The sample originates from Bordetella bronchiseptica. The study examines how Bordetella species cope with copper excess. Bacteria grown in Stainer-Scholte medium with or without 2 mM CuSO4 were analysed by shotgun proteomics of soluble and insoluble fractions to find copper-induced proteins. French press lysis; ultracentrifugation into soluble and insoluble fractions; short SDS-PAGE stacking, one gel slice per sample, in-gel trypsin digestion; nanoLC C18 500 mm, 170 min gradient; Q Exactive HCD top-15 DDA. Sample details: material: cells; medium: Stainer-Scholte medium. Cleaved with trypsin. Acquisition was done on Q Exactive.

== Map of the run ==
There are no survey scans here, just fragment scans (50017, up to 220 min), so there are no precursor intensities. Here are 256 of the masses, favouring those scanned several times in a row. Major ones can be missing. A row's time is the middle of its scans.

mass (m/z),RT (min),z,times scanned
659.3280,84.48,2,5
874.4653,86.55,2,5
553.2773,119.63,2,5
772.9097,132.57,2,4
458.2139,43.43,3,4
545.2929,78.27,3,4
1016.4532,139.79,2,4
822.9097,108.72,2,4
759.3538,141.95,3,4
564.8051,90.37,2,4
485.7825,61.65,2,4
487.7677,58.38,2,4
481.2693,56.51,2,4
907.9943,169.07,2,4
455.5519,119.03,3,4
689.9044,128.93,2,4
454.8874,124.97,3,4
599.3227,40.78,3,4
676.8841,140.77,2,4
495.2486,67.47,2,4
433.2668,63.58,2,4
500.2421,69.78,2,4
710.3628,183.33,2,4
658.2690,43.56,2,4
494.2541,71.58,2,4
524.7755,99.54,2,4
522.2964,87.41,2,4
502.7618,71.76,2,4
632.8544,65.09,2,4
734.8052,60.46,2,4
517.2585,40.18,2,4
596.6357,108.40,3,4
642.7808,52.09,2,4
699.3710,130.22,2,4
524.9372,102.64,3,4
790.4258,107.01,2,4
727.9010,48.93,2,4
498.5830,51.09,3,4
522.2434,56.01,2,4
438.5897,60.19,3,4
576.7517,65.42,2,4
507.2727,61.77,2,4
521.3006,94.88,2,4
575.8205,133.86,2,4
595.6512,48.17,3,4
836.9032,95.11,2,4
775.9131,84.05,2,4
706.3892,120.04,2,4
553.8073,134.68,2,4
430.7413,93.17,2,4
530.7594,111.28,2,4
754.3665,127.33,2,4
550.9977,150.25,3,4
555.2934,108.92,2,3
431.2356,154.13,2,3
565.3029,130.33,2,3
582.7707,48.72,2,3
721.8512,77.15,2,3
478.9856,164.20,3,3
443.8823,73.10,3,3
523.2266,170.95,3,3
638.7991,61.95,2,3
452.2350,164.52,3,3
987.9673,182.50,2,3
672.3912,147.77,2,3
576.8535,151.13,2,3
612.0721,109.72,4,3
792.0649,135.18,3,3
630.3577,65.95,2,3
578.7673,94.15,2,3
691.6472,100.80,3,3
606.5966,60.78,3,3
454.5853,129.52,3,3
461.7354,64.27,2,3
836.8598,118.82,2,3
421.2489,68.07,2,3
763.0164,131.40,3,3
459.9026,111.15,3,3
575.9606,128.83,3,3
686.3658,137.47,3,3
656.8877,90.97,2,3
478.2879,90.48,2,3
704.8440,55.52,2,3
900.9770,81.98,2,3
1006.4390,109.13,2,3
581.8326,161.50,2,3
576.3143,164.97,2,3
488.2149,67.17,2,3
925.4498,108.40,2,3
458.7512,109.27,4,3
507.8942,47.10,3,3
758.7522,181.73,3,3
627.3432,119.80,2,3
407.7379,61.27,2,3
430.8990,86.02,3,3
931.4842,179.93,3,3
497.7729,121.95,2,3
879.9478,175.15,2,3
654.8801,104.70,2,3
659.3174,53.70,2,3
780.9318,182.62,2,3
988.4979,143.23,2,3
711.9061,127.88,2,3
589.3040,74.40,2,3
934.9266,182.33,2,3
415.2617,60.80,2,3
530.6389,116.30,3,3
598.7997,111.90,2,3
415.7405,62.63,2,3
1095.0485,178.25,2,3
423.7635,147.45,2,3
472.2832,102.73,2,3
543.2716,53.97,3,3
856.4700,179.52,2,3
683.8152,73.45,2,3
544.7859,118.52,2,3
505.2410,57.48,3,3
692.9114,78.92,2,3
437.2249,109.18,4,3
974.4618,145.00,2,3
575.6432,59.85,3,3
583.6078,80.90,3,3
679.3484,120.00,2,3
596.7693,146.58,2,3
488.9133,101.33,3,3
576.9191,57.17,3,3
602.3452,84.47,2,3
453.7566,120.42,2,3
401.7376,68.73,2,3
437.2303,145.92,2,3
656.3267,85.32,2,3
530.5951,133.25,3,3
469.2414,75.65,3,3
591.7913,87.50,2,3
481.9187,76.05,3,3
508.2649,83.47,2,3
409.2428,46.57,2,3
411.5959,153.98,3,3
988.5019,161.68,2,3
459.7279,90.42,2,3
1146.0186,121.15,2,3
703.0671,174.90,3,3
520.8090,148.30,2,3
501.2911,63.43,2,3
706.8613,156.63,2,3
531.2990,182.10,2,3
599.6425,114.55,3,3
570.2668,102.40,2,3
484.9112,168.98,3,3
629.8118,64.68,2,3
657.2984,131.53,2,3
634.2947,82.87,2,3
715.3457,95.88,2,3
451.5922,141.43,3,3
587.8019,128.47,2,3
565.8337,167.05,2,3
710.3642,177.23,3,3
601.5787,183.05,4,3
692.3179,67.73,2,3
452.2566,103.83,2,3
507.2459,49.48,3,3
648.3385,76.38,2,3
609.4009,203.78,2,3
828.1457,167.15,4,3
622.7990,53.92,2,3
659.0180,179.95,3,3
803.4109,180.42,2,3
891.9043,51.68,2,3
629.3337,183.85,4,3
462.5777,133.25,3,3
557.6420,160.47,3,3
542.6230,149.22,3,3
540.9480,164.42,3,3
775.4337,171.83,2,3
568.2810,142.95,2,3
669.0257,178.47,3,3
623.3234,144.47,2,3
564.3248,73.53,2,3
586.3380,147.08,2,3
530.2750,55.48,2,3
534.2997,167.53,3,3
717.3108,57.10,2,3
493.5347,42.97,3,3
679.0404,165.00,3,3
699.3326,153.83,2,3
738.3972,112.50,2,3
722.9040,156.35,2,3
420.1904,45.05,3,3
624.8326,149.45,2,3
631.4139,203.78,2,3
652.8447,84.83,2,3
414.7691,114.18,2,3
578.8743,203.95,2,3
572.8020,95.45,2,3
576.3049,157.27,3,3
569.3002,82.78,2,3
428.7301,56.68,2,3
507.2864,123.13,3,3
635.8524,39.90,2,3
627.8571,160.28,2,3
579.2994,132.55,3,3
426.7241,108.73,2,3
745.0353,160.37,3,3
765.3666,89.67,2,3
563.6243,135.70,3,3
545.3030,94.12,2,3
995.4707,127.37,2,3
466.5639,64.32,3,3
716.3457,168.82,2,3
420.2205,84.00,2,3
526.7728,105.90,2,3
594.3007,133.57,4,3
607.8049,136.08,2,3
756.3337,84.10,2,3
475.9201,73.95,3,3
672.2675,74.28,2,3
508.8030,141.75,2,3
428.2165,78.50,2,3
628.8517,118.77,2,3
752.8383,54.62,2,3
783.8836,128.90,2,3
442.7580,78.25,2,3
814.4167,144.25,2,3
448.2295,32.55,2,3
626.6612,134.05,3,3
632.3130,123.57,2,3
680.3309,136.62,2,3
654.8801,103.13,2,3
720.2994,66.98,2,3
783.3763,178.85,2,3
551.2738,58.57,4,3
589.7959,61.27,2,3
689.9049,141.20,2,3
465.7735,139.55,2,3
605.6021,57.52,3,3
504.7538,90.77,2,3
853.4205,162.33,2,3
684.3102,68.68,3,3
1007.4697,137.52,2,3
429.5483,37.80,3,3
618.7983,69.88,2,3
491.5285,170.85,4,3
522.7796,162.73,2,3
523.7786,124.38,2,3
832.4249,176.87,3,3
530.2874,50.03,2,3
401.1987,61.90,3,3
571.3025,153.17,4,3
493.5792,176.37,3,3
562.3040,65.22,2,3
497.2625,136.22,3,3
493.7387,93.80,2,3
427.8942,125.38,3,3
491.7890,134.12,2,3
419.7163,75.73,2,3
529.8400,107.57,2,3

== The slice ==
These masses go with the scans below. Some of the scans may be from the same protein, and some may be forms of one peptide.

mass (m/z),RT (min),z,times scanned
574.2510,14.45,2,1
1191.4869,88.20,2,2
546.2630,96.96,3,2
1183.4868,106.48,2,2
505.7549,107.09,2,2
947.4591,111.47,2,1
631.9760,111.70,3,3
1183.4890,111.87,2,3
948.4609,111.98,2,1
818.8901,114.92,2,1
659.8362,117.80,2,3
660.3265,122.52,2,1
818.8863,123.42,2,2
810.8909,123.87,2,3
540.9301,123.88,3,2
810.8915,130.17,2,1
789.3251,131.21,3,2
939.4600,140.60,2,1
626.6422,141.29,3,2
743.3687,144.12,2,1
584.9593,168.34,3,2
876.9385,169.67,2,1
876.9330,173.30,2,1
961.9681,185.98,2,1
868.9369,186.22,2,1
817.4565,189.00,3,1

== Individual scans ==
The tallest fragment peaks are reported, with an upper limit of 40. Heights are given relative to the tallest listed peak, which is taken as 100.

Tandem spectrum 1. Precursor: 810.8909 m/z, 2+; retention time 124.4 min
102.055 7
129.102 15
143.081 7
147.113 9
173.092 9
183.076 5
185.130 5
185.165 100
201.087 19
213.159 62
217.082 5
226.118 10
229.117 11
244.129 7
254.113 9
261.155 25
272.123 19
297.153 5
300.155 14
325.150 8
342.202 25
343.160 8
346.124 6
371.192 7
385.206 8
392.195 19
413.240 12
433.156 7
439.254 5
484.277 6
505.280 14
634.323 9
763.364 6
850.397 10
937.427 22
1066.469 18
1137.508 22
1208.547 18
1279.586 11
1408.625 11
Leading candidate: LVEAAAESSEELMNK
Match probability: 99%
From: Elongation factor G 1 (fusA1, Q7WRC7)
Ion assignments: y1 (147.113), y2 (261.155), y3 (392.195), y4 (505.280), y5 (634.323), y6 (763.364), y7 (850.397), y8 (937.427), y9 (1066.469), y10 (1137.508), y11 (1208.547), y12 (1279.586), y13 (1408.625), b2 (213.159), b3 (342.202), b4 (413.240), b5 (484.277), y1-H2O (129.102), y2-NH3 (244.129), a2 (185.165), AA internal (143.081), EA-CO internal (173.092), EA-H2O internal (183.076), EA internal (201.087), ES internal (217.082), VE internal (229.117), EAA-H2O internal (254.113), EAA internal (272.123), VEA internal (300.155), EAAA internal (343.160), SEE internal (346.124), VEAA internal (371.192), ESSE internal (433.156), immonium E (102.055)

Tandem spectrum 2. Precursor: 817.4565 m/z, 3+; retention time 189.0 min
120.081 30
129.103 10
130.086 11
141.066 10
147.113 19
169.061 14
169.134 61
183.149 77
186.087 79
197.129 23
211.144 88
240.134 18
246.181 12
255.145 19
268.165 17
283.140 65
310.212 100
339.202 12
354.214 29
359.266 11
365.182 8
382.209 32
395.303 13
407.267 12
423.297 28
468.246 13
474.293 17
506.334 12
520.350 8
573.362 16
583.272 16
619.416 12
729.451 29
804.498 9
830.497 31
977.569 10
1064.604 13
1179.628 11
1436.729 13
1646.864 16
Leading candidate: ANPVPIVIPIGAEDSFTGVVDLVK
Match probability: 99%
From: Elongation factor G 1 (fusA1, Q7WRC7)
Ion assignments: y1 (147.113), y2 (246.181), y3 (359.266), y4 (474.293), y5 (573.362), y7 (729.451), y8 (830.497), y9 (977.569), y10 (1064.604), y11 (1179.628), y14 (1436.729), y16 (1646.864), b2 (186.087), b3 (283.140), b4 (382.209), b8 (804.498), y1-H2O (129.103), y1-NH3 (130.086), b2-NH3 (169.061), b4-NH3 (365.182), a3 (255.145), a4 (354.214), PV-CO internal (169.134), PI-CO internal (183.149), PV internal (197.129), PI internal (211.144), PIG internal (268.165), VPI internal (310.212), PIGA internal (339.202), PVPI internal (407.267), PIVI internal (423.297), PIGAE internal (468.246), PVPIV internal (506.334), PIVIP internal (520.350), PIGAED internal (583.272), PVPIVI internal (619.416), immonium F (120.081)

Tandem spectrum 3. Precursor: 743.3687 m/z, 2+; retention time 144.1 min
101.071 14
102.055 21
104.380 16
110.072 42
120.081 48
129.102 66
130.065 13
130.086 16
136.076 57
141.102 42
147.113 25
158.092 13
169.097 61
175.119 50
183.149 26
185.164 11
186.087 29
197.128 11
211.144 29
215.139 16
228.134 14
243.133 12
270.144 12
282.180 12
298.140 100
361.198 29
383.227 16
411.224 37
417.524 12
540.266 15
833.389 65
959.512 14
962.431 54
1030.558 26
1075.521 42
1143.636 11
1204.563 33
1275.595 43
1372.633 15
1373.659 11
Leading candidate: IPAELEGTANEWR
Match probability: 99%
From: Elongation factor G 1 (fusA1, Q7WRC7)
Ion assignments: y1 (175.119), y2 (361.198), y7 (833.389), y8 (962.431), y9 (1075.521), y10 (1204.563), y11 (1275.595), b2 (211.144), b3 (282.180), b4 (411.224), y1-NH3 (158.092), a2 (183.149), a4 (383.227), PAE internal (298.140), PAELE internal (540.266), immonium E (102.055)

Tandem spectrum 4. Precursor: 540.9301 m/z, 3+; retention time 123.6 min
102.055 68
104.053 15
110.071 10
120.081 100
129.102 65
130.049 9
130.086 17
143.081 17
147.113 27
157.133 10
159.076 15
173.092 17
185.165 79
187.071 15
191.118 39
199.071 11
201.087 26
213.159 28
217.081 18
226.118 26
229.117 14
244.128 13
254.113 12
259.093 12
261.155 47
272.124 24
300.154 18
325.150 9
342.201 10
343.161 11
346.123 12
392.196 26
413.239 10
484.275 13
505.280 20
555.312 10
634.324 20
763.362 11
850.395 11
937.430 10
The same neutral mass as scan 1, at another charge. The peaks in common include that scan's y1, y2, y3, y4, y5, y6, y7 and y8.
Leading candidate: LVEAAAESSEELMNK
Match probability: 99%
From: Elongation factor G 1 (fusA1, Q7WRC7)
Ion assignments: y1 (147.113), y2 (261.155), y3 (392.196), y4 (505.280), y5 (634.324), y6 (763.362), y7 (850.395), y8 (937.430), b2 (213.159), b3 (342.201), b4 (413.239), b5 (484.275), b6 (555.312), y1-H2O (129.102), y1-NH3 (130.086), y2-NH3 (244.128), a2 (185.165), EAA-H2O internal (254.113), EAA internal (272.124), VEA internal (300.154), EAAA internal (343.161), SEE internal (346.123), immonium E (102.055), immonium M (104.053)

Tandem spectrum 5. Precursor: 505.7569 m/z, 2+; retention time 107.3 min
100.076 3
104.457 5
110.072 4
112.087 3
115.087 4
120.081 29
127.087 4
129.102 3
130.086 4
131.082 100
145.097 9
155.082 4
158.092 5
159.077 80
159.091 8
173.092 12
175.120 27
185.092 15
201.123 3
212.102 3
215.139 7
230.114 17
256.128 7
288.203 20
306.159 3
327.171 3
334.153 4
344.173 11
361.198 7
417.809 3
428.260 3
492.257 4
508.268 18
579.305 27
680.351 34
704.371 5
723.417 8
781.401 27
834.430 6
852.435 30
Leading candidate: SAATTAFWR
Match probability: 99%
From: Elongation factor G 1 (fusA1, Q7WRC7) (or a close relative)
Ion assignments: y1 (175.120), y2 (361.198), y3 (508.268), y4 (579.305), y5 (680.351), y6 (781.401), y7 (852.435), b2 (159.077), b3 (230.114), y1-NH3 (158.092), y2-NH3 (344.173), y7-H2O (834.430), b3-H2O (212.102), a2 (131.082), AT-CO internal (145.097), AT-H2O internal (155.082), AT internal (173.092), FW-CO internal (306.159), FW internal (334.153), immonium R-NH3 (112.087), immonium F (120.081), immonium W (159.091)

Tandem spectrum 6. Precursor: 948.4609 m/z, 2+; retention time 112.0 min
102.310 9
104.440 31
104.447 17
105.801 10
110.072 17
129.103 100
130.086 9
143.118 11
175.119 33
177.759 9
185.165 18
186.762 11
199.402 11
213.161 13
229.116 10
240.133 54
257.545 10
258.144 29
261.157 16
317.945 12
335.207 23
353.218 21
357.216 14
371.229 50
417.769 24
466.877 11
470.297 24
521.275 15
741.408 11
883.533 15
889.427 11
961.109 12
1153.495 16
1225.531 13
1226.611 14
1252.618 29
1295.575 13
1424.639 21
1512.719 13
Leading candidate: EKLVEAAAESSEELM(+15.99)NK with an M+2 precursor
Match probability: 90%
From: Elongation factor G 1 (fusA1, Q7WRC7)
Ion assignments: y2 (261.157), y4 (521.275), y10 (1153.495), y12 (1295.575), y13 (1424.639), b2 (258.144), b3 (371.229), b4 (470.297), b7 (741.408), y1-H2O (129.103), y1-NH3 (130.086), y8-CH4SO (889.427), b2-H2O (240.133), b3-H2O (353.218)

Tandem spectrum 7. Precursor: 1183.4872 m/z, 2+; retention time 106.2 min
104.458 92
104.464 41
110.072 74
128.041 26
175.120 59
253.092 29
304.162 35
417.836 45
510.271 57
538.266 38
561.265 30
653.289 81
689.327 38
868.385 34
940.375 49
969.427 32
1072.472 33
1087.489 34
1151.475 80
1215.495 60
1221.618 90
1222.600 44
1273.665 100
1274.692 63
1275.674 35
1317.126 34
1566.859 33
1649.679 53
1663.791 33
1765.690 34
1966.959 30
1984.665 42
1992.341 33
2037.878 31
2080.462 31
Leading candidate: LGETHDGSATMDWM(+15.99)EQEQER
Match probability: 90%
From: Elongation factor G 1 (fusA1, Q7WRC7)
Ion assignments: y1 (175.120), y2 (304.162), y4 (561.265), y5 (689.327), y8 (1151.475), b5 (538.266), b6 (653.289), b9 (868.385), b10 (969.427), b12 (1215.495), y8-CH4SO (1087.489), y14-CH4SO (1649.679), a5 (510.271), immonium H (110.072)

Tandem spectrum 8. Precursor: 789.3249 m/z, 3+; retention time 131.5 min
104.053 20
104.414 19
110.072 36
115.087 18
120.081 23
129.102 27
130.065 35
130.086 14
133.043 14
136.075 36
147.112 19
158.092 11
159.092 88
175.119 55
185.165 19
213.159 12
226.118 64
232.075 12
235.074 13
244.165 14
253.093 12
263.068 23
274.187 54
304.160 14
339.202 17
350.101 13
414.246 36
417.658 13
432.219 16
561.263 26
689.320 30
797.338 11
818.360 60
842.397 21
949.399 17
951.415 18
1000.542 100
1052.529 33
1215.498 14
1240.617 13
Same neutral mass as scan 7, at another charge, but 25 min later. A modification may sit on another residue here, which would move the fragments between the two sites. Recurring here: scan 7's y1, y2, y4 and y5.
Leading candidate: LGETHDGSATM(+15.99)DWMEQEQER
Match probability: 65%
Could also be: LGETHDGSATMDWM(+15.99)EQEQER (20%)
The peaks do not settle the modification site.
From: Elongation factor G 1 (fusA1, Q7WRC7)
Ion assignments, assuming the first: y1 (175.119), y2 (304.160), y3 (432.219), y4 (561.263), y5 (689.320), y6 (818.360), y7 (949.399), b8 (797.338), y1-NH3 (158.092), b10-H2O (951.415), immonium M (104.053), immonium H (110.072), immonium W (159.092)

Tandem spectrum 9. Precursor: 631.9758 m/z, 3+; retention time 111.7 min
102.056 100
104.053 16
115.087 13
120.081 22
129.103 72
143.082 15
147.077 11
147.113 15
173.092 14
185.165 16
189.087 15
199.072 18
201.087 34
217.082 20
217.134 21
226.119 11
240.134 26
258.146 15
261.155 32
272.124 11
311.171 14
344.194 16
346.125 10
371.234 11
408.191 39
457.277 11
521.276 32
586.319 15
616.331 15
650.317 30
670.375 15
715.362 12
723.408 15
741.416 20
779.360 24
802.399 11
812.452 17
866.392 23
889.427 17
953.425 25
Leading candidate: EKLVEAAAESSEELM(+15.99)NK
Match probability: 99%
From: Elongation factor G 1 (fusA1, Q7WRC7)
Ion assignments: y1 (147.113), y2 (261.155), y3 (408.191), y4 (521.276), y5 (650.317), y6 (779.360), y7 (866.392), y8 (953.425), b2 (258.146), b3 (371.234), b6 (670.375), b7 (741.416), b8 (812.452), y1-H2O (129.103), y3-CH4SO (344.194), y4-CH4SO (457.277), y5-CH4SO (586.319), y6-CH4SO (715.362), y7-CH4SO (802.399), y8-CH4SO (889.427), b2-H2O (240.134), b7-H2O (723.408), a1 (102.056), AA-CO internal (115.087), AA internal (143.082), EA-CO internal (173.092), ES-CO internal (189.087), ES-H2O internal (199.072), EA internal (201.087), ES internal (217.082), EAA internal (272.124), SEE internal (346.125), immonium M (104.053)

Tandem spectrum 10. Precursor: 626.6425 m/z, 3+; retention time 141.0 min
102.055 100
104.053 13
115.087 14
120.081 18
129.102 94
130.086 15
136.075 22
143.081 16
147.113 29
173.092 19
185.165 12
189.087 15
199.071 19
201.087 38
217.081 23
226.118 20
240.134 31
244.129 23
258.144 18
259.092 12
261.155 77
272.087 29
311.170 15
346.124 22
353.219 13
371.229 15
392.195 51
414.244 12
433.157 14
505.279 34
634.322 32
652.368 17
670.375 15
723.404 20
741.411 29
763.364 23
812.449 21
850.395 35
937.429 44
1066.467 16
Relative to scan 9, this peptide measures about 16.00 Da lighter. Shared peaks include scan 9's b2, b3, b6, b7, b8, y1 and y2. Moved by the same mass: that scan's y3 to 392.195, y4 to 505.279, y5 to 634.322, y6 to 763.364, y7 to 850.395.
Leading candidate: EKLVEAAAESSEELMNK
Match probability: 99%
From: Elongation factor G 1 (fusA1, Q7WRC7)
Ion assignments: y1 (147.113), y2 (261.155), y3 (392.195), y4 (505.279), y5 (634.322), y6 (763.364), y7 (850.395), y8 (937.429), y9 (1066.467), b2 (258.144), b3 (371.229), b6 (670.375), b7 (741.411), b8 (812.449), y1-H2O (129.102), y1-NH3 (130.086), y2-NH3 (244.129), b2-H2O (240.134), b3-H2O (353.219), b6-H2O (652.368), b7-H2O (723.404), a1 (102.055), AA-CO internal (115.087), AA internal (143.081), EA-CO internal (173.092), ES-CO internal (189.087), ES-H2O internal (199.071), EA internal (201.087), ES internal (217.081), EE internal (259.092), SEE internal (346.124), ESSE internal (433.157), immonium M (104.053)

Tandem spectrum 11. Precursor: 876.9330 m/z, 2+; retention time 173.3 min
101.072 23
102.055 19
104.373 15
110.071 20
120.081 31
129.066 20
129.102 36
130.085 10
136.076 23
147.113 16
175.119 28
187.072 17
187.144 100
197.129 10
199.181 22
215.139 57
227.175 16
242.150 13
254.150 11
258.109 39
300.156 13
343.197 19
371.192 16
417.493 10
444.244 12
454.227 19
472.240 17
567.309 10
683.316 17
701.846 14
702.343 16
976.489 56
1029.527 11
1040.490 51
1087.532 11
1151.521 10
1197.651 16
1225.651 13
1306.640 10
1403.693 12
Leading candidate: TIAGEIQPM(+15.99)LC(+57.02)GTAFK
Match probability: 90%
From: Elongation factor G 1 (fusA1, Q7WRC7)
Ion assignments: y1 (147.113), y6 (683.316), y9 (1040.490), b2 (215.139), b4 (343.197), b5 (472.240), y1-H2O (129.102), y1-NH3 (130.085), y9-CH4SO (976.489), y10-NH3 (1151.521), y13-CH4SO (1403.693), b2-H2O (197.129), b5-H2O (454.227), b6-H2O (567.309), a2 (187.144), a5 (444.244), AG internal (129.066), GE internal (187.072), IQ internal (242.150), AGE internal (258.109), GEI internal (300.156), EIQ internal (371.192), immonium Q (101.072), immonium E (102.055), immonium F (120.081)

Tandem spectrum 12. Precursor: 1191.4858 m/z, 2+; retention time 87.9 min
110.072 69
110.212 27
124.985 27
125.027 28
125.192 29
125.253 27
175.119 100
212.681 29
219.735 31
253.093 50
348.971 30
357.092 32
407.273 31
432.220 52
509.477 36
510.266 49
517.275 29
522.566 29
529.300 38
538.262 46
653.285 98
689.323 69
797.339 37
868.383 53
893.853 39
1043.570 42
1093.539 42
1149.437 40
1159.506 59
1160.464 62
Against scan 7, the neutral mass is about 16.00 Da heavier. Recurring here: that scan's b5, b6, b9, y1 and y5.
Leading candidate: LGETHDGSATM(+15.99)DWM(+15.99)EQEQER
Match probability: 90%
From: Elongation factor G 1 (fusA1, Q7WRC7)
Ion assignments: y1 (175.119), y3 (432.220), y5 (689.323), b5 (538.262), b6 (653.285), b8 (797.339), b9 (868.383), a5 (510.266), immonium H (110.072)

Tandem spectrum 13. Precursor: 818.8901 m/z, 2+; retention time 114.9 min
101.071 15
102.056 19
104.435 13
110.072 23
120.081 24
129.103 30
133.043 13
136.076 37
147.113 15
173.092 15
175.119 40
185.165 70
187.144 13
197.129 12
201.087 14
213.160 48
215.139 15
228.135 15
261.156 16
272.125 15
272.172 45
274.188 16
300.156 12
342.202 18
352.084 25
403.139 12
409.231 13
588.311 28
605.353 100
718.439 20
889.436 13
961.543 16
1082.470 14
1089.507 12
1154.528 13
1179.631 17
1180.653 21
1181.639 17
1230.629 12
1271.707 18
Against scan 4, this peptide measures about 16.00 Da heavier. The peaks in common include that scan's b2, b3, y1 and y2.
Leading candidate: LVEAAAESSEELM(+15.99)NK
Match probability: 90%
From: Elongation factor G 1 (fusA1, Q7WRC7)
Ion assignments: y1 (147.113), y2 (261.156), y9 (1082.470), b2 (213.160), b3 (342.202), y1-H2O (129.103), y10-CH4SO (1089.507), a2 (185.165), EAA internal (272.125), VEA internal (300.156), immonium E (102.056)

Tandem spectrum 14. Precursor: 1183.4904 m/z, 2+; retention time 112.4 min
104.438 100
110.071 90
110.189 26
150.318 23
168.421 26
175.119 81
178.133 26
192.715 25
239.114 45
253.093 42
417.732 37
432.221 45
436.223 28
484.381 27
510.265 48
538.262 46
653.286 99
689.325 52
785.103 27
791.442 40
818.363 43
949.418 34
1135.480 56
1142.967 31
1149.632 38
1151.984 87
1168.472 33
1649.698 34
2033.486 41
Same precursor as scan 7, but 6 min later. A modification may sit on another residue here, which would move the fragments between the two sites. The peaks in common include that scan's b5, b6, y1 and y5.
Leading candidate: LGETHDGSATM(+15.99)DWMEQEQER
Match probability: 90%
From: Elongation factor G 1 (fusA1, Q7WRC7)
Ion assignments: y1 (175.119), y3 (432.221), y5 (689.325), y6 (818.363), y7 (949.418), y8 (1135.480), b5 (538.262), b6 (653.286), y14-CH4SO (1649.698), a5 (510.265), TH internal (239.114), HD internal (253.093), immonium H (110.071)

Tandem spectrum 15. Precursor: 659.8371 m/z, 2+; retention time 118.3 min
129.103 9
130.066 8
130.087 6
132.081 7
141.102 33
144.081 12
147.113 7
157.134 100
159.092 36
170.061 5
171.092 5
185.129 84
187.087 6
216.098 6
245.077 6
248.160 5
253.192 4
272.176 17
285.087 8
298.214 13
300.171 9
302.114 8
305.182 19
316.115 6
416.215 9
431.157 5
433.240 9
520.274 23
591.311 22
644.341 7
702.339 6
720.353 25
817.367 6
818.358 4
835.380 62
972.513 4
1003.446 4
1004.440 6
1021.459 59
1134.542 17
Leading candidate: AIIWDEASQGTK
Match probability: 99%
From: Elongation factor G 1 (fusA1, Q7WRC7)
Ion assignments: y1 (147.113), y2 (248.160), y3 (305.182), y4 (433.240), y5 (520.274), y6 (591.311), y7 (720.353), y8 (835.380), y9 (1021.459), y10 (1134.542), b2 (185.129), b3 (298.214), y1-H2O (129.103), y1-NH3 (130.087), y4-NH3 (416.215), y7-H2O (702.339), y8-H2O (817.367), y8-NH3 (818.358), y9-H2O (1003.446), y9-NH3 (1004.440), a2 (157.134), SQ internal (216.098), DE internal (245.077), IW-CO internal (272.176), IW internal (300.171), WD internal (302.114), DEA internal (316.115), WDE internal (431.157), immonium W (159.092)

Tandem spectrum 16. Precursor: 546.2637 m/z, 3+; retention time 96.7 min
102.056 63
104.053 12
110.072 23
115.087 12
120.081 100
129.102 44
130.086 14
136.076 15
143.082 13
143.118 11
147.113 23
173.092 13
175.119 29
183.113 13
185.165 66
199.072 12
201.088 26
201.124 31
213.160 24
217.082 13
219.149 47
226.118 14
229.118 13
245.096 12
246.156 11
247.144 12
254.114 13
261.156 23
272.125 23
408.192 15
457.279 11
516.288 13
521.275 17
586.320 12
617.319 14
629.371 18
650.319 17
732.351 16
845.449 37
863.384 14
Same neutral mass as scan 13, in a different charge state, but 18 min earlier. Recurring here: scan 13's b2, y1 and y2.
Leading candidate: LVEAAAESSEELM(+15.99)NK
Match probability: 90%
From: Elongation factor G 1 (fusA1, Q7WRC7)
Ion assignments: y1 (147.113), y2 (261.156), y3 (408.192), y4 (521.275), y5 (650.319), b2 (213.160), y1-H2O (129.102), y1-NH3 (130.086), y4-CH4SO (457.279), y5-CH4SO (586.320), a2 (185.165), EAA-H2O internal (254.114), EAA internal (272.125), immonium E (102.056), immonium M (104.053)

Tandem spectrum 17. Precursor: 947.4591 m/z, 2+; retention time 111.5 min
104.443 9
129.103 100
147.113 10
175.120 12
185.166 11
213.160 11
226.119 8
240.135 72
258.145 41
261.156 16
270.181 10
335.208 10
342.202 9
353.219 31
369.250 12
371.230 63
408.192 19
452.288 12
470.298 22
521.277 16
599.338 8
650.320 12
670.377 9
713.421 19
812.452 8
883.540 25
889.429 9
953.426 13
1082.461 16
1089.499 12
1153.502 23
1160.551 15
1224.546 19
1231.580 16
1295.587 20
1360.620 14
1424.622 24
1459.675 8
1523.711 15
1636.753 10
Same neutral mass as scan 9, in a different charge state and at about the same time. Shared peaks include scan 9's b6, b8, y1, y2, y3, y4, y5 and y8.
Leading candidate: EKLVEAAAESSEELM(+15.99)NK
Match probability: 99%
From: Elongation factor G 1 (fusA1, Q7WRC7)
Ion assignments: y1 (147.113), y2 (261.156), y3 (408.192), y4 (521.277), y5 (650.320), y8 (953.426), y9 (1082.461), y10 (1153.502), y11 (1224.546), y12 (1295.587), y13 (1424.622), b2 (258.145), b3 (371.230), b4 (470.298), b5 (599.338), b6 (670.377), b8 (812.452), y1-H2O (129.103), y8-CH4SO (889.429), y11-CH4SO (1160.551), y12-CH4SO (1231.580), y13-CH4SO (1360.620), b2-H2O (240.135), b3-H2O (353.219), b4-H2O (452.288), LV-CO internal (185.166), LV internal (213.160), LVE internal (342.202)

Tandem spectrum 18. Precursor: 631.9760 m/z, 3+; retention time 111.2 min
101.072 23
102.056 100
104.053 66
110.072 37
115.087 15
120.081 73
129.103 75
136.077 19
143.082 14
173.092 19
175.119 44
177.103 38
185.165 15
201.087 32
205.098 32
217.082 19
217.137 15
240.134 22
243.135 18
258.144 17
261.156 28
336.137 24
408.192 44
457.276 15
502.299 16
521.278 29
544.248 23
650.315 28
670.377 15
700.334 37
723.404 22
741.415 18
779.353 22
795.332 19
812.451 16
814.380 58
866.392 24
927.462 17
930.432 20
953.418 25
The same precursor as scan 9. The peaks in common include scan 9's b8, y2, y3, y4, y5, y6, y7 and y8.
Leading candidate: EKLVEAAAESSEELM(+15.99)NK
Match probability: 99%
From: Elongation factor G 1 (fusA1, Q7WRC7)
Ion assignments: y2 (261.156), y3 (408.192), y4 (521.278), y5 (650.315), y6 (779.353), y7 (866.392), y8 (953.418), b2 (258.144), b6 (670.377), b7 (741.415), b8 (812.451), y1-H2O (129.103), y4-CH4SO (457.276), b2-H2O (240.134), b7-H2O (723.404), a1 (102.056), AA-CO internal (115.087), AA internal (143.082), EA-CO internal (173.092), EA internal (201.087), ES internal (217.082), EL internal (243.135), immonium M (104.053)

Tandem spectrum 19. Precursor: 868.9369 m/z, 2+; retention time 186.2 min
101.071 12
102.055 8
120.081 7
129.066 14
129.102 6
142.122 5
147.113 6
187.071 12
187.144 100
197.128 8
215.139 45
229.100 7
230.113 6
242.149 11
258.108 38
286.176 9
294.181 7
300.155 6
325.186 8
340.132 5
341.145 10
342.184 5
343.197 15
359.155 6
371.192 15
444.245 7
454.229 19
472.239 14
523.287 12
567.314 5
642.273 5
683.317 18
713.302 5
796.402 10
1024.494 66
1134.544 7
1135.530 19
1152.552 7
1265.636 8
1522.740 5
Compared with scan 11, this peptide measures about 15.99 Da lighter. Recurring here: scan 11's b2, b4, b5, y1 and y6. Moved by the same mass: that scan's y9 to 1024.494.
Leading candidate: TIAGEIQPMLC(+57.02)GTAFK
Match probability: 99%
From: Elongation factor G 1 (fusA1, Q7WRC7)
Ion assignments: y1 (147.113), y2 (294.181), y5 (523.287), y6 (683.317), y7 (796.402), y9 (1024.494), y10 (1152.552), y11 (1265.636), y14 (1522.740), b2 (215.139), b3 (286.176), b4 (343.197), b5 (472.239), y1-H2O (129.102), y10-H2O (1134.544), y10-NH3 (1135.530), b2-H2O (197.128), b4-H2O (325.186), b5-H2O (454.229), b6-H2O (567.314), a2 (187.144), a5 (444.245), AG internal (129.066), GE internal (187.071), PM internal (229.100), GTA internal (230.113), IQ internal (242.149), AGE internal (258.108), GEI internal (300.155), PML internal (342.184), EIQ internal (371.192), immonium Q (101.071), immonium E (102.055), immonium F (120.081)

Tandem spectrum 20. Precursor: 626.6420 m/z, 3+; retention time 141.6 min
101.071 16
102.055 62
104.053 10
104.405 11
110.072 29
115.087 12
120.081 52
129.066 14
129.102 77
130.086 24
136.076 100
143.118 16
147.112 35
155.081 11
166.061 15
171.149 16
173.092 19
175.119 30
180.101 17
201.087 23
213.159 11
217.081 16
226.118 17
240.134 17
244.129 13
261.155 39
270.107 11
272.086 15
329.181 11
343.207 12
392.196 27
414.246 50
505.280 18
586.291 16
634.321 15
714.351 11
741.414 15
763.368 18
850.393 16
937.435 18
The same precursor as scan 10. Shared peaks include that scan's y1, y2, y3, y4, y5, y6, y7 and y8.
Leading candidate: EKLVEAAAESSEELMNK
Match probability: 99%
From: Elongation factor G 1 (fusA1, Q7WRC7)
Ion assignments: y1 (147.112), y2 (261.155), y3 (392.196), y4 (505.280), y5 (634.321), y6 (763.368), y7 (850.393), y8 (937.435), b7 (741.414), y1-H2O (129.102), y1-NH3 (130.086), y2-NH3 (244.129), b2-H2O (240.134), a1 (102.055), immonium M (104.053)

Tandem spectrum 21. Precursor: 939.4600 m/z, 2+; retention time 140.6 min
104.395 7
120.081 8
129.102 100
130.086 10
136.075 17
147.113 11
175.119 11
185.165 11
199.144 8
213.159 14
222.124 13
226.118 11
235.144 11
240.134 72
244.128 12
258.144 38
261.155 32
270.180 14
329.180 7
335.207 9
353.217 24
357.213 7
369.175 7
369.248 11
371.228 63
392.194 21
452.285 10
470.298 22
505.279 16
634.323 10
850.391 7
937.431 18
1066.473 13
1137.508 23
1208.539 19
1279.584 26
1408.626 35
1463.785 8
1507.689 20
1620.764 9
Same neutral mass as scan 10, in a different charge state and at about the same time. The peaks in common include that scan's y1, y2, y3, y4, y5, y7, y8 and y9.
Leading candidate: EKLVEAAAESSEELMNK
Match probability: 99%
From: Elongation factor G 1 (fusA1, Q7WRC7)
Ion assignments: y1 (147.113), y2 (261.155), y3 (392.194), y4 (505.279), y5 (634.323), y7 (850.391), y8 (937.431), y9 (1066.473), y10 (1137.508), y11 (1208.539), y12 (1279.584), y13 (1408.626), y14 (1507.689), y15 (1620.764), b2 (258.144), b3 (371.228), b4 (470.298), y1-H2O (129.102), y1-NH3 (130.086), y2-NH3 (244.128), b2-H2O (240.134), b3-H2O (353.217), b4-H2O (452.285), LV-CO internal (185.165), LV internal (213.159)

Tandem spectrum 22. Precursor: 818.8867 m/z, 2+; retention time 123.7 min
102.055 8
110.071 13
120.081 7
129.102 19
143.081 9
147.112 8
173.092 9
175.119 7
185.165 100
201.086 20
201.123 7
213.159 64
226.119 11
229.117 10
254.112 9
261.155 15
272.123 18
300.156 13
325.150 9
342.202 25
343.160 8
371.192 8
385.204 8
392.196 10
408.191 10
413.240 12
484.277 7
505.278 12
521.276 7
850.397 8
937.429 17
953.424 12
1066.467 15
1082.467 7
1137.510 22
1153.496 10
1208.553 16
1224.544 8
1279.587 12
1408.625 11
Same precursor as scan 13, but 9 min later. Shared peaks include scan 13's b2, b3, y1, y2 and y9.
Leading candidate: LVEAAAESSEELM(+15.99)NK
Match probability: 99%
From: Elongation factor G 1 (fusA1, Q7WRC7)
Ion assignments: y1 (147.112), y2 (261.155), y3 (408.191), y4 (521.276), y8 (953.424), y9 (1082.467), y10 (1153.496), y11 (1224.544), b2 (213.159), b3 (342.202), b4 (413.240), b5 (484.277), y1-H2O (129.102), a2 (185.165), AA internal (143.081), EA-CO internal (173.092), EA internal (201.086), VE-CO internal (201.123), VE internal (229.117), EAA-H2O internal (254.112), EAA internal (272.123), VEA internal (300.156), EAAA internal (343.160), VEAA internal (371.192), immonium E (102.055)

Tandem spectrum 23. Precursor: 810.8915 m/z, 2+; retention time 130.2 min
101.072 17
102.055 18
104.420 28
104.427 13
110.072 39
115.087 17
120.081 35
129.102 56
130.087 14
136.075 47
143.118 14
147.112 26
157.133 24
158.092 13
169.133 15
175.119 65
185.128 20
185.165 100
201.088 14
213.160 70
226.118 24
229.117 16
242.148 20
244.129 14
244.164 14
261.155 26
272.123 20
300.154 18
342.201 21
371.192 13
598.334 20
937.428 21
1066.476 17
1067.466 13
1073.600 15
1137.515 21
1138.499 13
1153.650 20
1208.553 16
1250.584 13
Same neutral mass as scan 4, in a different charge state, but 7 min later. The peaks in common include scan 4's b2, b3, y1, y2 and y8.
Leading candidate: LVEAAAESSEELMNK
Match probability: 99%
From: Elongation factor G 1 (fusA1, Q7WRC7)
Ion assignments: y1 (147.112), y2 (261.155), y8 (937.428), y9 (1066.476), y10 (1137.515), y11 (1208.553), b2 (213.160), b3 (342.201), y1-H2O (129.102), y1-NH3 (130.087), y2-NH3 (244.129), a2 (185.165), EAA internal (272.123), VEA internal (300.154), VEAA internal (371.192), immonium E (102.055)

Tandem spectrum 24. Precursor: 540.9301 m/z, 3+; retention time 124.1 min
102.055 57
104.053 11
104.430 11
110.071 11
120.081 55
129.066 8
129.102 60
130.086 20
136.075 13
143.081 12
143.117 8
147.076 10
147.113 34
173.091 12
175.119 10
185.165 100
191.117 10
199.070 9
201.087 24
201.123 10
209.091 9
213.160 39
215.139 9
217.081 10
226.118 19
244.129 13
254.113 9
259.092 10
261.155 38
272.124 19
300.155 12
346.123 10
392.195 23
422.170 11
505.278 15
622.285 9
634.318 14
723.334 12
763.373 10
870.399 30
Same precursor as scan 4. The peaks in common include that scan's b2, y1, y2, y3, y4, y5 and y6.
Leading candidate: LVEAAAESSEELMNK
Match probability: 99%
From: Elongation factor G 1 (fusA1, Q7WRC7)
Ion assignments: y1 (147.113), y2 (261.155), y3 (392.195), y4 (505.278), y5 (634.318), y6 (763.373), b2 (213.160), y1-H2O (129.102), y1-NH3 (130.086), y2-NH3 (244.129), a2 (185.165), EAA-H2O internal (254.113), EAA internal (272.124), VEA internal (300.155), SEE internal (346.123), immonium E (102.055), immonium M (104.053)

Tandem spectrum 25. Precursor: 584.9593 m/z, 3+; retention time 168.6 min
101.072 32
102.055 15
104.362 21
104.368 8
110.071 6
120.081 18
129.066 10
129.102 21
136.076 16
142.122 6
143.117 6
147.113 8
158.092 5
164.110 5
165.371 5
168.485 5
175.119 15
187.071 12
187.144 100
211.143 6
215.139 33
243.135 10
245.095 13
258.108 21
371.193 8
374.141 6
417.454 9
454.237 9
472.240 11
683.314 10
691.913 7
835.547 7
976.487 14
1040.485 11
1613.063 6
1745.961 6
The same neutral mass as scan 11, in a different charge state, but 5 min earlier. Recurring here: that scan's b2, b5, y1, y6 and y9.
Leading candidate: TIAGEIQPM(+15.99)LC(+57.02)GTAFK
Match probability: 90%
From: Elongation factor G 1 (fusA1, Q7WRC7)
Ion assignments: y1 (147.113), y6 (683.314), y9 (1040.485), b2 (215.139), b5 (472.240), y1-H2O (129.102), y9-CH4SO (976.487), a2 (187.144), AG internal (129.066), GE internal (187.071), EI internal (243.135), PM(+15.99) internal (245.095), AGE internal (258.108), EIQ internal (371.193), immonium Q (101.072), immonium E (102.055), immonium F (120.081)

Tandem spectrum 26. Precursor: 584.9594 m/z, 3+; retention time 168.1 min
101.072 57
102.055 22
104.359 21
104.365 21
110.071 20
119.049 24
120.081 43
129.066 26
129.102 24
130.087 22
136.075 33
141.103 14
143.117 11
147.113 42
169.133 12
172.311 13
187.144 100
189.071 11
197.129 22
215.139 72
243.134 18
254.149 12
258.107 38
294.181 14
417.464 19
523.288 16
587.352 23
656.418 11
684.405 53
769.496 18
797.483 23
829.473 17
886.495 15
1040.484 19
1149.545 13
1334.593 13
Same precursor as scan 25. Recurring here: scan 25's b2, y1 and y9.
Leading candidate: TIAGEIQPM(+15.99)LC(+57.02)GTAFK
Match probability: 90%
From: Elongation factor G 1 (fusA1, Q7WRC7)
Ion assignments: y1 (147.113), y2 (294.181), y5 (523.288), y9 (1040.484), b2 (215.139), y1-H2O (129.102), y1-NH3 (130.087), b2-H2O (197.129), a2 (187.144), AGE internal (258.107), immonium Q (101.072), immonium E (102.055), immonium F (120.081)

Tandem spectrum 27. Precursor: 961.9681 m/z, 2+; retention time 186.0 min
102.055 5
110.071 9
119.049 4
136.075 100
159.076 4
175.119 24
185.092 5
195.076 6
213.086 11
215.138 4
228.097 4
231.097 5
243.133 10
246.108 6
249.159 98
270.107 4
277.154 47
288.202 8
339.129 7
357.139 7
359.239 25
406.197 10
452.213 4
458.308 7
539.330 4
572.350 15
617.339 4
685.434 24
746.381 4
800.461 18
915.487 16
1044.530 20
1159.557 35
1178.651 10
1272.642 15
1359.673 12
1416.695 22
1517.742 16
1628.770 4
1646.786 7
Leading candidate: YLETGSLDEDDINVALR
Match probability: 99%
From: Elongation factor G 1 (fusA1, Q7WRC7)
Ion assignments: y1 (175.119), y2 (288.202), y3 (359.239), y4 (458.308), y5 (572.350), y6 (685.434), y7 (800.461), y8 (915.487), y9 (1044.530), y10 (1159.557), y11 (1272.642), y12 (1359.673), y13 (1416.695), y14 (1517.742), y15 (1646.786), b2 (277.154), b3 (406.197), y15-H2O (1628.770), a2 (249.159), TG internal (159.076), ET-H2O internal (213.086), LE-CO internal (215.138), TGS-H2O internal (228.097), ET internal (231.097), LE internal (243.133), TGS internal (246.108), immonium E (102.055), immonium Y (136.075)

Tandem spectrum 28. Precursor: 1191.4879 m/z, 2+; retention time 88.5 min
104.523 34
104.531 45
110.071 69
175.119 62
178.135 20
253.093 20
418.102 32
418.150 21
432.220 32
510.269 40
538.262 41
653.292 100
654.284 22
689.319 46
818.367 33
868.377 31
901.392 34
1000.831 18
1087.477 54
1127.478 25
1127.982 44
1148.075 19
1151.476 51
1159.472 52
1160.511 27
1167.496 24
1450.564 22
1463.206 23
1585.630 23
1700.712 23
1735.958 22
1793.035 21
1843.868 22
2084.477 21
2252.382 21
Same precursor as scan 12. The peaks in common include that scan's b5, b6, b9, y1, y3 and y5.
Leading candidate: LGETHDGSATM(+15.99)DWM(+15.99)EQEQER
Match probability: 90%
From: Elongation factor G 1 (fusA1, Q7WRC7)
Ion assignments: y1 (175.119), y3 (432.220), y5 (689.319), y6 (818.367), y8 (1151.476), y12 (1585.630), b5 (538.262), b6 (653.292), b9 (868.377), y8-CH4SO (1087.477), b12-CH4SO (1167.496), a5 (510.269), HD internal (253.093), immonium H (110.071)

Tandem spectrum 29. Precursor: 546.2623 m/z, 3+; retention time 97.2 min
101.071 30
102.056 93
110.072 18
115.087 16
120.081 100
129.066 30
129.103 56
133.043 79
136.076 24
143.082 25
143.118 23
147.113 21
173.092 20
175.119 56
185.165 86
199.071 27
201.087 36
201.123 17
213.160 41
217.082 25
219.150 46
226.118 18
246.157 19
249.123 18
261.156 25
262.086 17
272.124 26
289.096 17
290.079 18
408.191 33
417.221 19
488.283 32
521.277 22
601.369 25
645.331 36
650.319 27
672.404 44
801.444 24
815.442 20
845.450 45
Same neutral mass as scan 13, at another charge, but 18 min earlier. Recurring here: scan 13's b2, y1 and y2.
Leading candidate: LVEAAAESSEELM(+15.99)NK
Match probability: 90%
From: Elongation factor G 1 (fusA1, Q7WRC7)
Ion assignments: y1 (147.113), y2 (261.156), y3 (408.191), y4 (521.277), y5 (650.319), b2 (213.160), y1-H2O (129.103), a2 (185.165), immonium E (102.056)

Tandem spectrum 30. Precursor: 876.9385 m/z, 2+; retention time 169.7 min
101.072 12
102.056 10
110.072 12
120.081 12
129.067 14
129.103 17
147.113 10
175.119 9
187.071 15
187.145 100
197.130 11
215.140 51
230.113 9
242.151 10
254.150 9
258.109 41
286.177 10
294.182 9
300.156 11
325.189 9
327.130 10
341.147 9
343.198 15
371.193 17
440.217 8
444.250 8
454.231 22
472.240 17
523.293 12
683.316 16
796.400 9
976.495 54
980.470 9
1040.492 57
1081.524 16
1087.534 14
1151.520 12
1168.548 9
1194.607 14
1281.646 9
Same neutral mass as scan 26, in a different charge state, but 2 min later. Shared peaks include that scan's b2, y1, y2, y5 and y9.
Leading candidate: TIAGEIQPM(+15.99)LC(+57.02)GTAFK
Match probability: 99%
From: Elongation factor G 1 (fusA1, Q7WRC7)
Ion assignments: y1 (147.113), y2 (294.182), y5 (523.293), y6 (683.316), y7 (796.400), y9 (1040.492), y10 (1168.548), y11 (1281.646), b2 (215.140), b3 (286.177), b4 (343.198), b5 (472.240), y1-H2O (129.103), y9-CH4SO (976.495), y10-NH3 (1151.520), b2-H2O (197.130), b4-H2O (325.189), b5-H2O (454.231), a2 (187.145), AG internal (129.067), GE internal (187.071), GTA internal (230.113), IQ internal (242.151), AGE internal (258.109), GEI internal (300.156), EIQ internal (371.193), immonium Q (101.072), immonium E (102.056), immonium F (120.081)

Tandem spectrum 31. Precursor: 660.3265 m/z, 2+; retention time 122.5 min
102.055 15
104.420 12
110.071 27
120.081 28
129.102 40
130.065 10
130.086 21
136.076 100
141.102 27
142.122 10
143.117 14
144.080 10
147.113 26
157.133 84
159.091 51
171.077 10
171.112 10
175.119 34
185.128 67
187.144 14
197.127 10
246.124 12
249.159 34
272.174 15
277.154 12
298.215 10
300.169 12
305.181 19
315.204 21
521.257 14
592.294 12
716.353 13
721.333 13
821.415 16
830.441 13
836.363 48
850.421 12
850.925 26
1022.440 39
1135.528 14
Compared with scan 15, this peptide measures about 0.98 Da heavier. Shared peaks include scan 15's b2, b3, y1 and y3. Moved by the same mass: scan 15's y5 to 521.257, y6 to 592.294, y7 to 721.333, y8 to 836.363, y9 to 1022.440.
Leading candidate: AIIWDEASQ(+0.98)GTK
Match probability: 98%
From: Elongation factor G 1 (fusA1, Q7WRC7)
Ion assignments: y1 (147.113), y3 (305.181), y5 (521.257), y6 (592.294), y7 (721.333), y8 (836.363), y9 (1022.440), y10 (1135.528), b2 (185.128), b3 (298.215), y1-H2O (129.102), y1-NH3 (130.086), a2 (157.133), IW-CO internal (272.174), IW internal (300.169), immonium E (102.055), immonium W (159.091)

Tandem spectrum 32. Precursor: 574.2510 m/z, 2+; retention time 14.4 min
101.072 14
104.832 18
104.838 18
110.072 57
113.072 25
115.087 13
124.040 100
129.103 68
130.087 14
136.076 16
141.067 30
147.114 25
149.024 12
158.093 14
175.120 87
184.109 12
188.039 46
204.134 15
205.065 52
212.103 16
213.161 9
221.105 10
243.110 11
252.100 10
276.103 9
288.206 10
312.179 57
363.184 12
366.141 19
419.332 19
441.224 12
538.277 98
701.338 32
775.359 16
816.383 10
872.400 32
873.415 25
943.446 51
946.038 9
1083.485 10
Leading candidate: GM(+15.99)AGNYPEHR
Match probability: 99%
From: Elongation factor G 1 (fusA1, Q7WRC7) (or a close relative)
Ion assignments: y1 (175.120), y2 (312.179), y3 (441.224), y4 (538.277), y5 (701.338), y7 (872.400), y8 (943.446), b2 (205.065), b3 (276.103), y1-NH3 (158.093), b2-CH4SO (141.067), b3-CH4SO (212.103), AGN internal (243.110), immonium H (110.072), immonium Y (136.076)

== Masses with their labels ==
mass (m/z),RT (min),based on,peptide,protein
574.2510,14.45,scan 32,GM(+15.99)AGNYPEHR,fusA1 (or a close relative)
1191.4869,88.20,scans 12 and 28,LGETHDGSATM(+15.99)DWM(+15.99)EQEQER,fusA1
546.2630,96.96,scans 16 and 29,LVEAAAESSEELM(+15.99)NK,fusA1
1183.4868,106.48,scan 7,LGETHDGSATMDWM(+15.99)EQEQER,fusA1
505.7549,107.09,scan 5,SAATTAFWR,fusA1 (or a close relative)
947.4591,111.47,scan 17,EKLVEAAAESSEELM(+15.99)NK,fusA1
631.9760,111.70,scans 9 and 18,EKLVEAAAESSEELM(+15.99)NK,fusA1
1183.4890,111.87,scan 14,LGETHDGSATM(+15.99)DWMEQEQER,fusA1
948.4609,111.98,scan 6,EKLVEAAAESSEELM(+15.99)NK with an M+2 precursor,fusA1
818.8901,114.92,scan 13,LVEAAAESSEELM(+15.99)NK,fusA1
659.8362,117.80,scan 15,AIIWDEASQGTK,fusA1
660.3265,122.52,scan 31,AIIWDEASQ(+0.98)GTK,fusA1
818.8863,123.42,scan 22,LVEAAAESSEELM(+15.99)NK,fusA1
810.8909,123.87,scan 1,LVEAAAESSEELMNK,fusA1
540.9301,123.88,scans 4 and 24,LVEAAAESSEELMNK,fusA1
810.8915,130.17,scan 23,LVEAAAESSEELMNK,fusA1
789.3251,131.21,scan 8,LGETHDGSATM(+15.99)DWMEQEQER (site uncertain),fusA1
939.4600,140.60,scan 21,EKLVEAAAESSEELMNK,fusA1
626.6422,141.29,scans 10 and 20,EKLVEAAAESSEELMNK,fusA1
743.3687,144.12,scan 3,IPAELEGTANEWR,fusA1
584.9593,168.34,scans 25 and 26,TIAGEIQPM(+15.99)LC(+57.02)GTAFK,fusA1
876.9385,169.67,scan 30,TIAGEIQPM(+15.99)LC(+57.02)GTAFK,fusA1
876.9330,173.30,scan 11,TIAGEIQPM(+15.99)LC(+57.02)GTAFK,fusA1
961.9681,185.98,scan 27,YLETGSLDEDDINVALR,fusA1
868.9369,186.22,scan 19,TIAGEIQPMLC(+57.02)GTAFK,fusA1
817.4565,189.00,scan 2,ANPVPIVIPIGAEDSFTGVVDLVK,fusA1

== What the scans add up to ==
- Scans 1, 2, 3, 4, 5, 6, 7, 8, 9, 10, 11, 12, 13, 14, 15, 16, 17, 18, 19, 20, 21, 22, 23, 24, 25, 26, 27, 28, 29, 30, 31 and 32: 10 peptides of Elongation factor G 1 (fusA1, Q7WRC7). These scans cover residues 40-59, 65-83, 164-187, 190-201, 207-253 and 256-271 of its 700 residues. 2 of the peptides could also come from a close relative.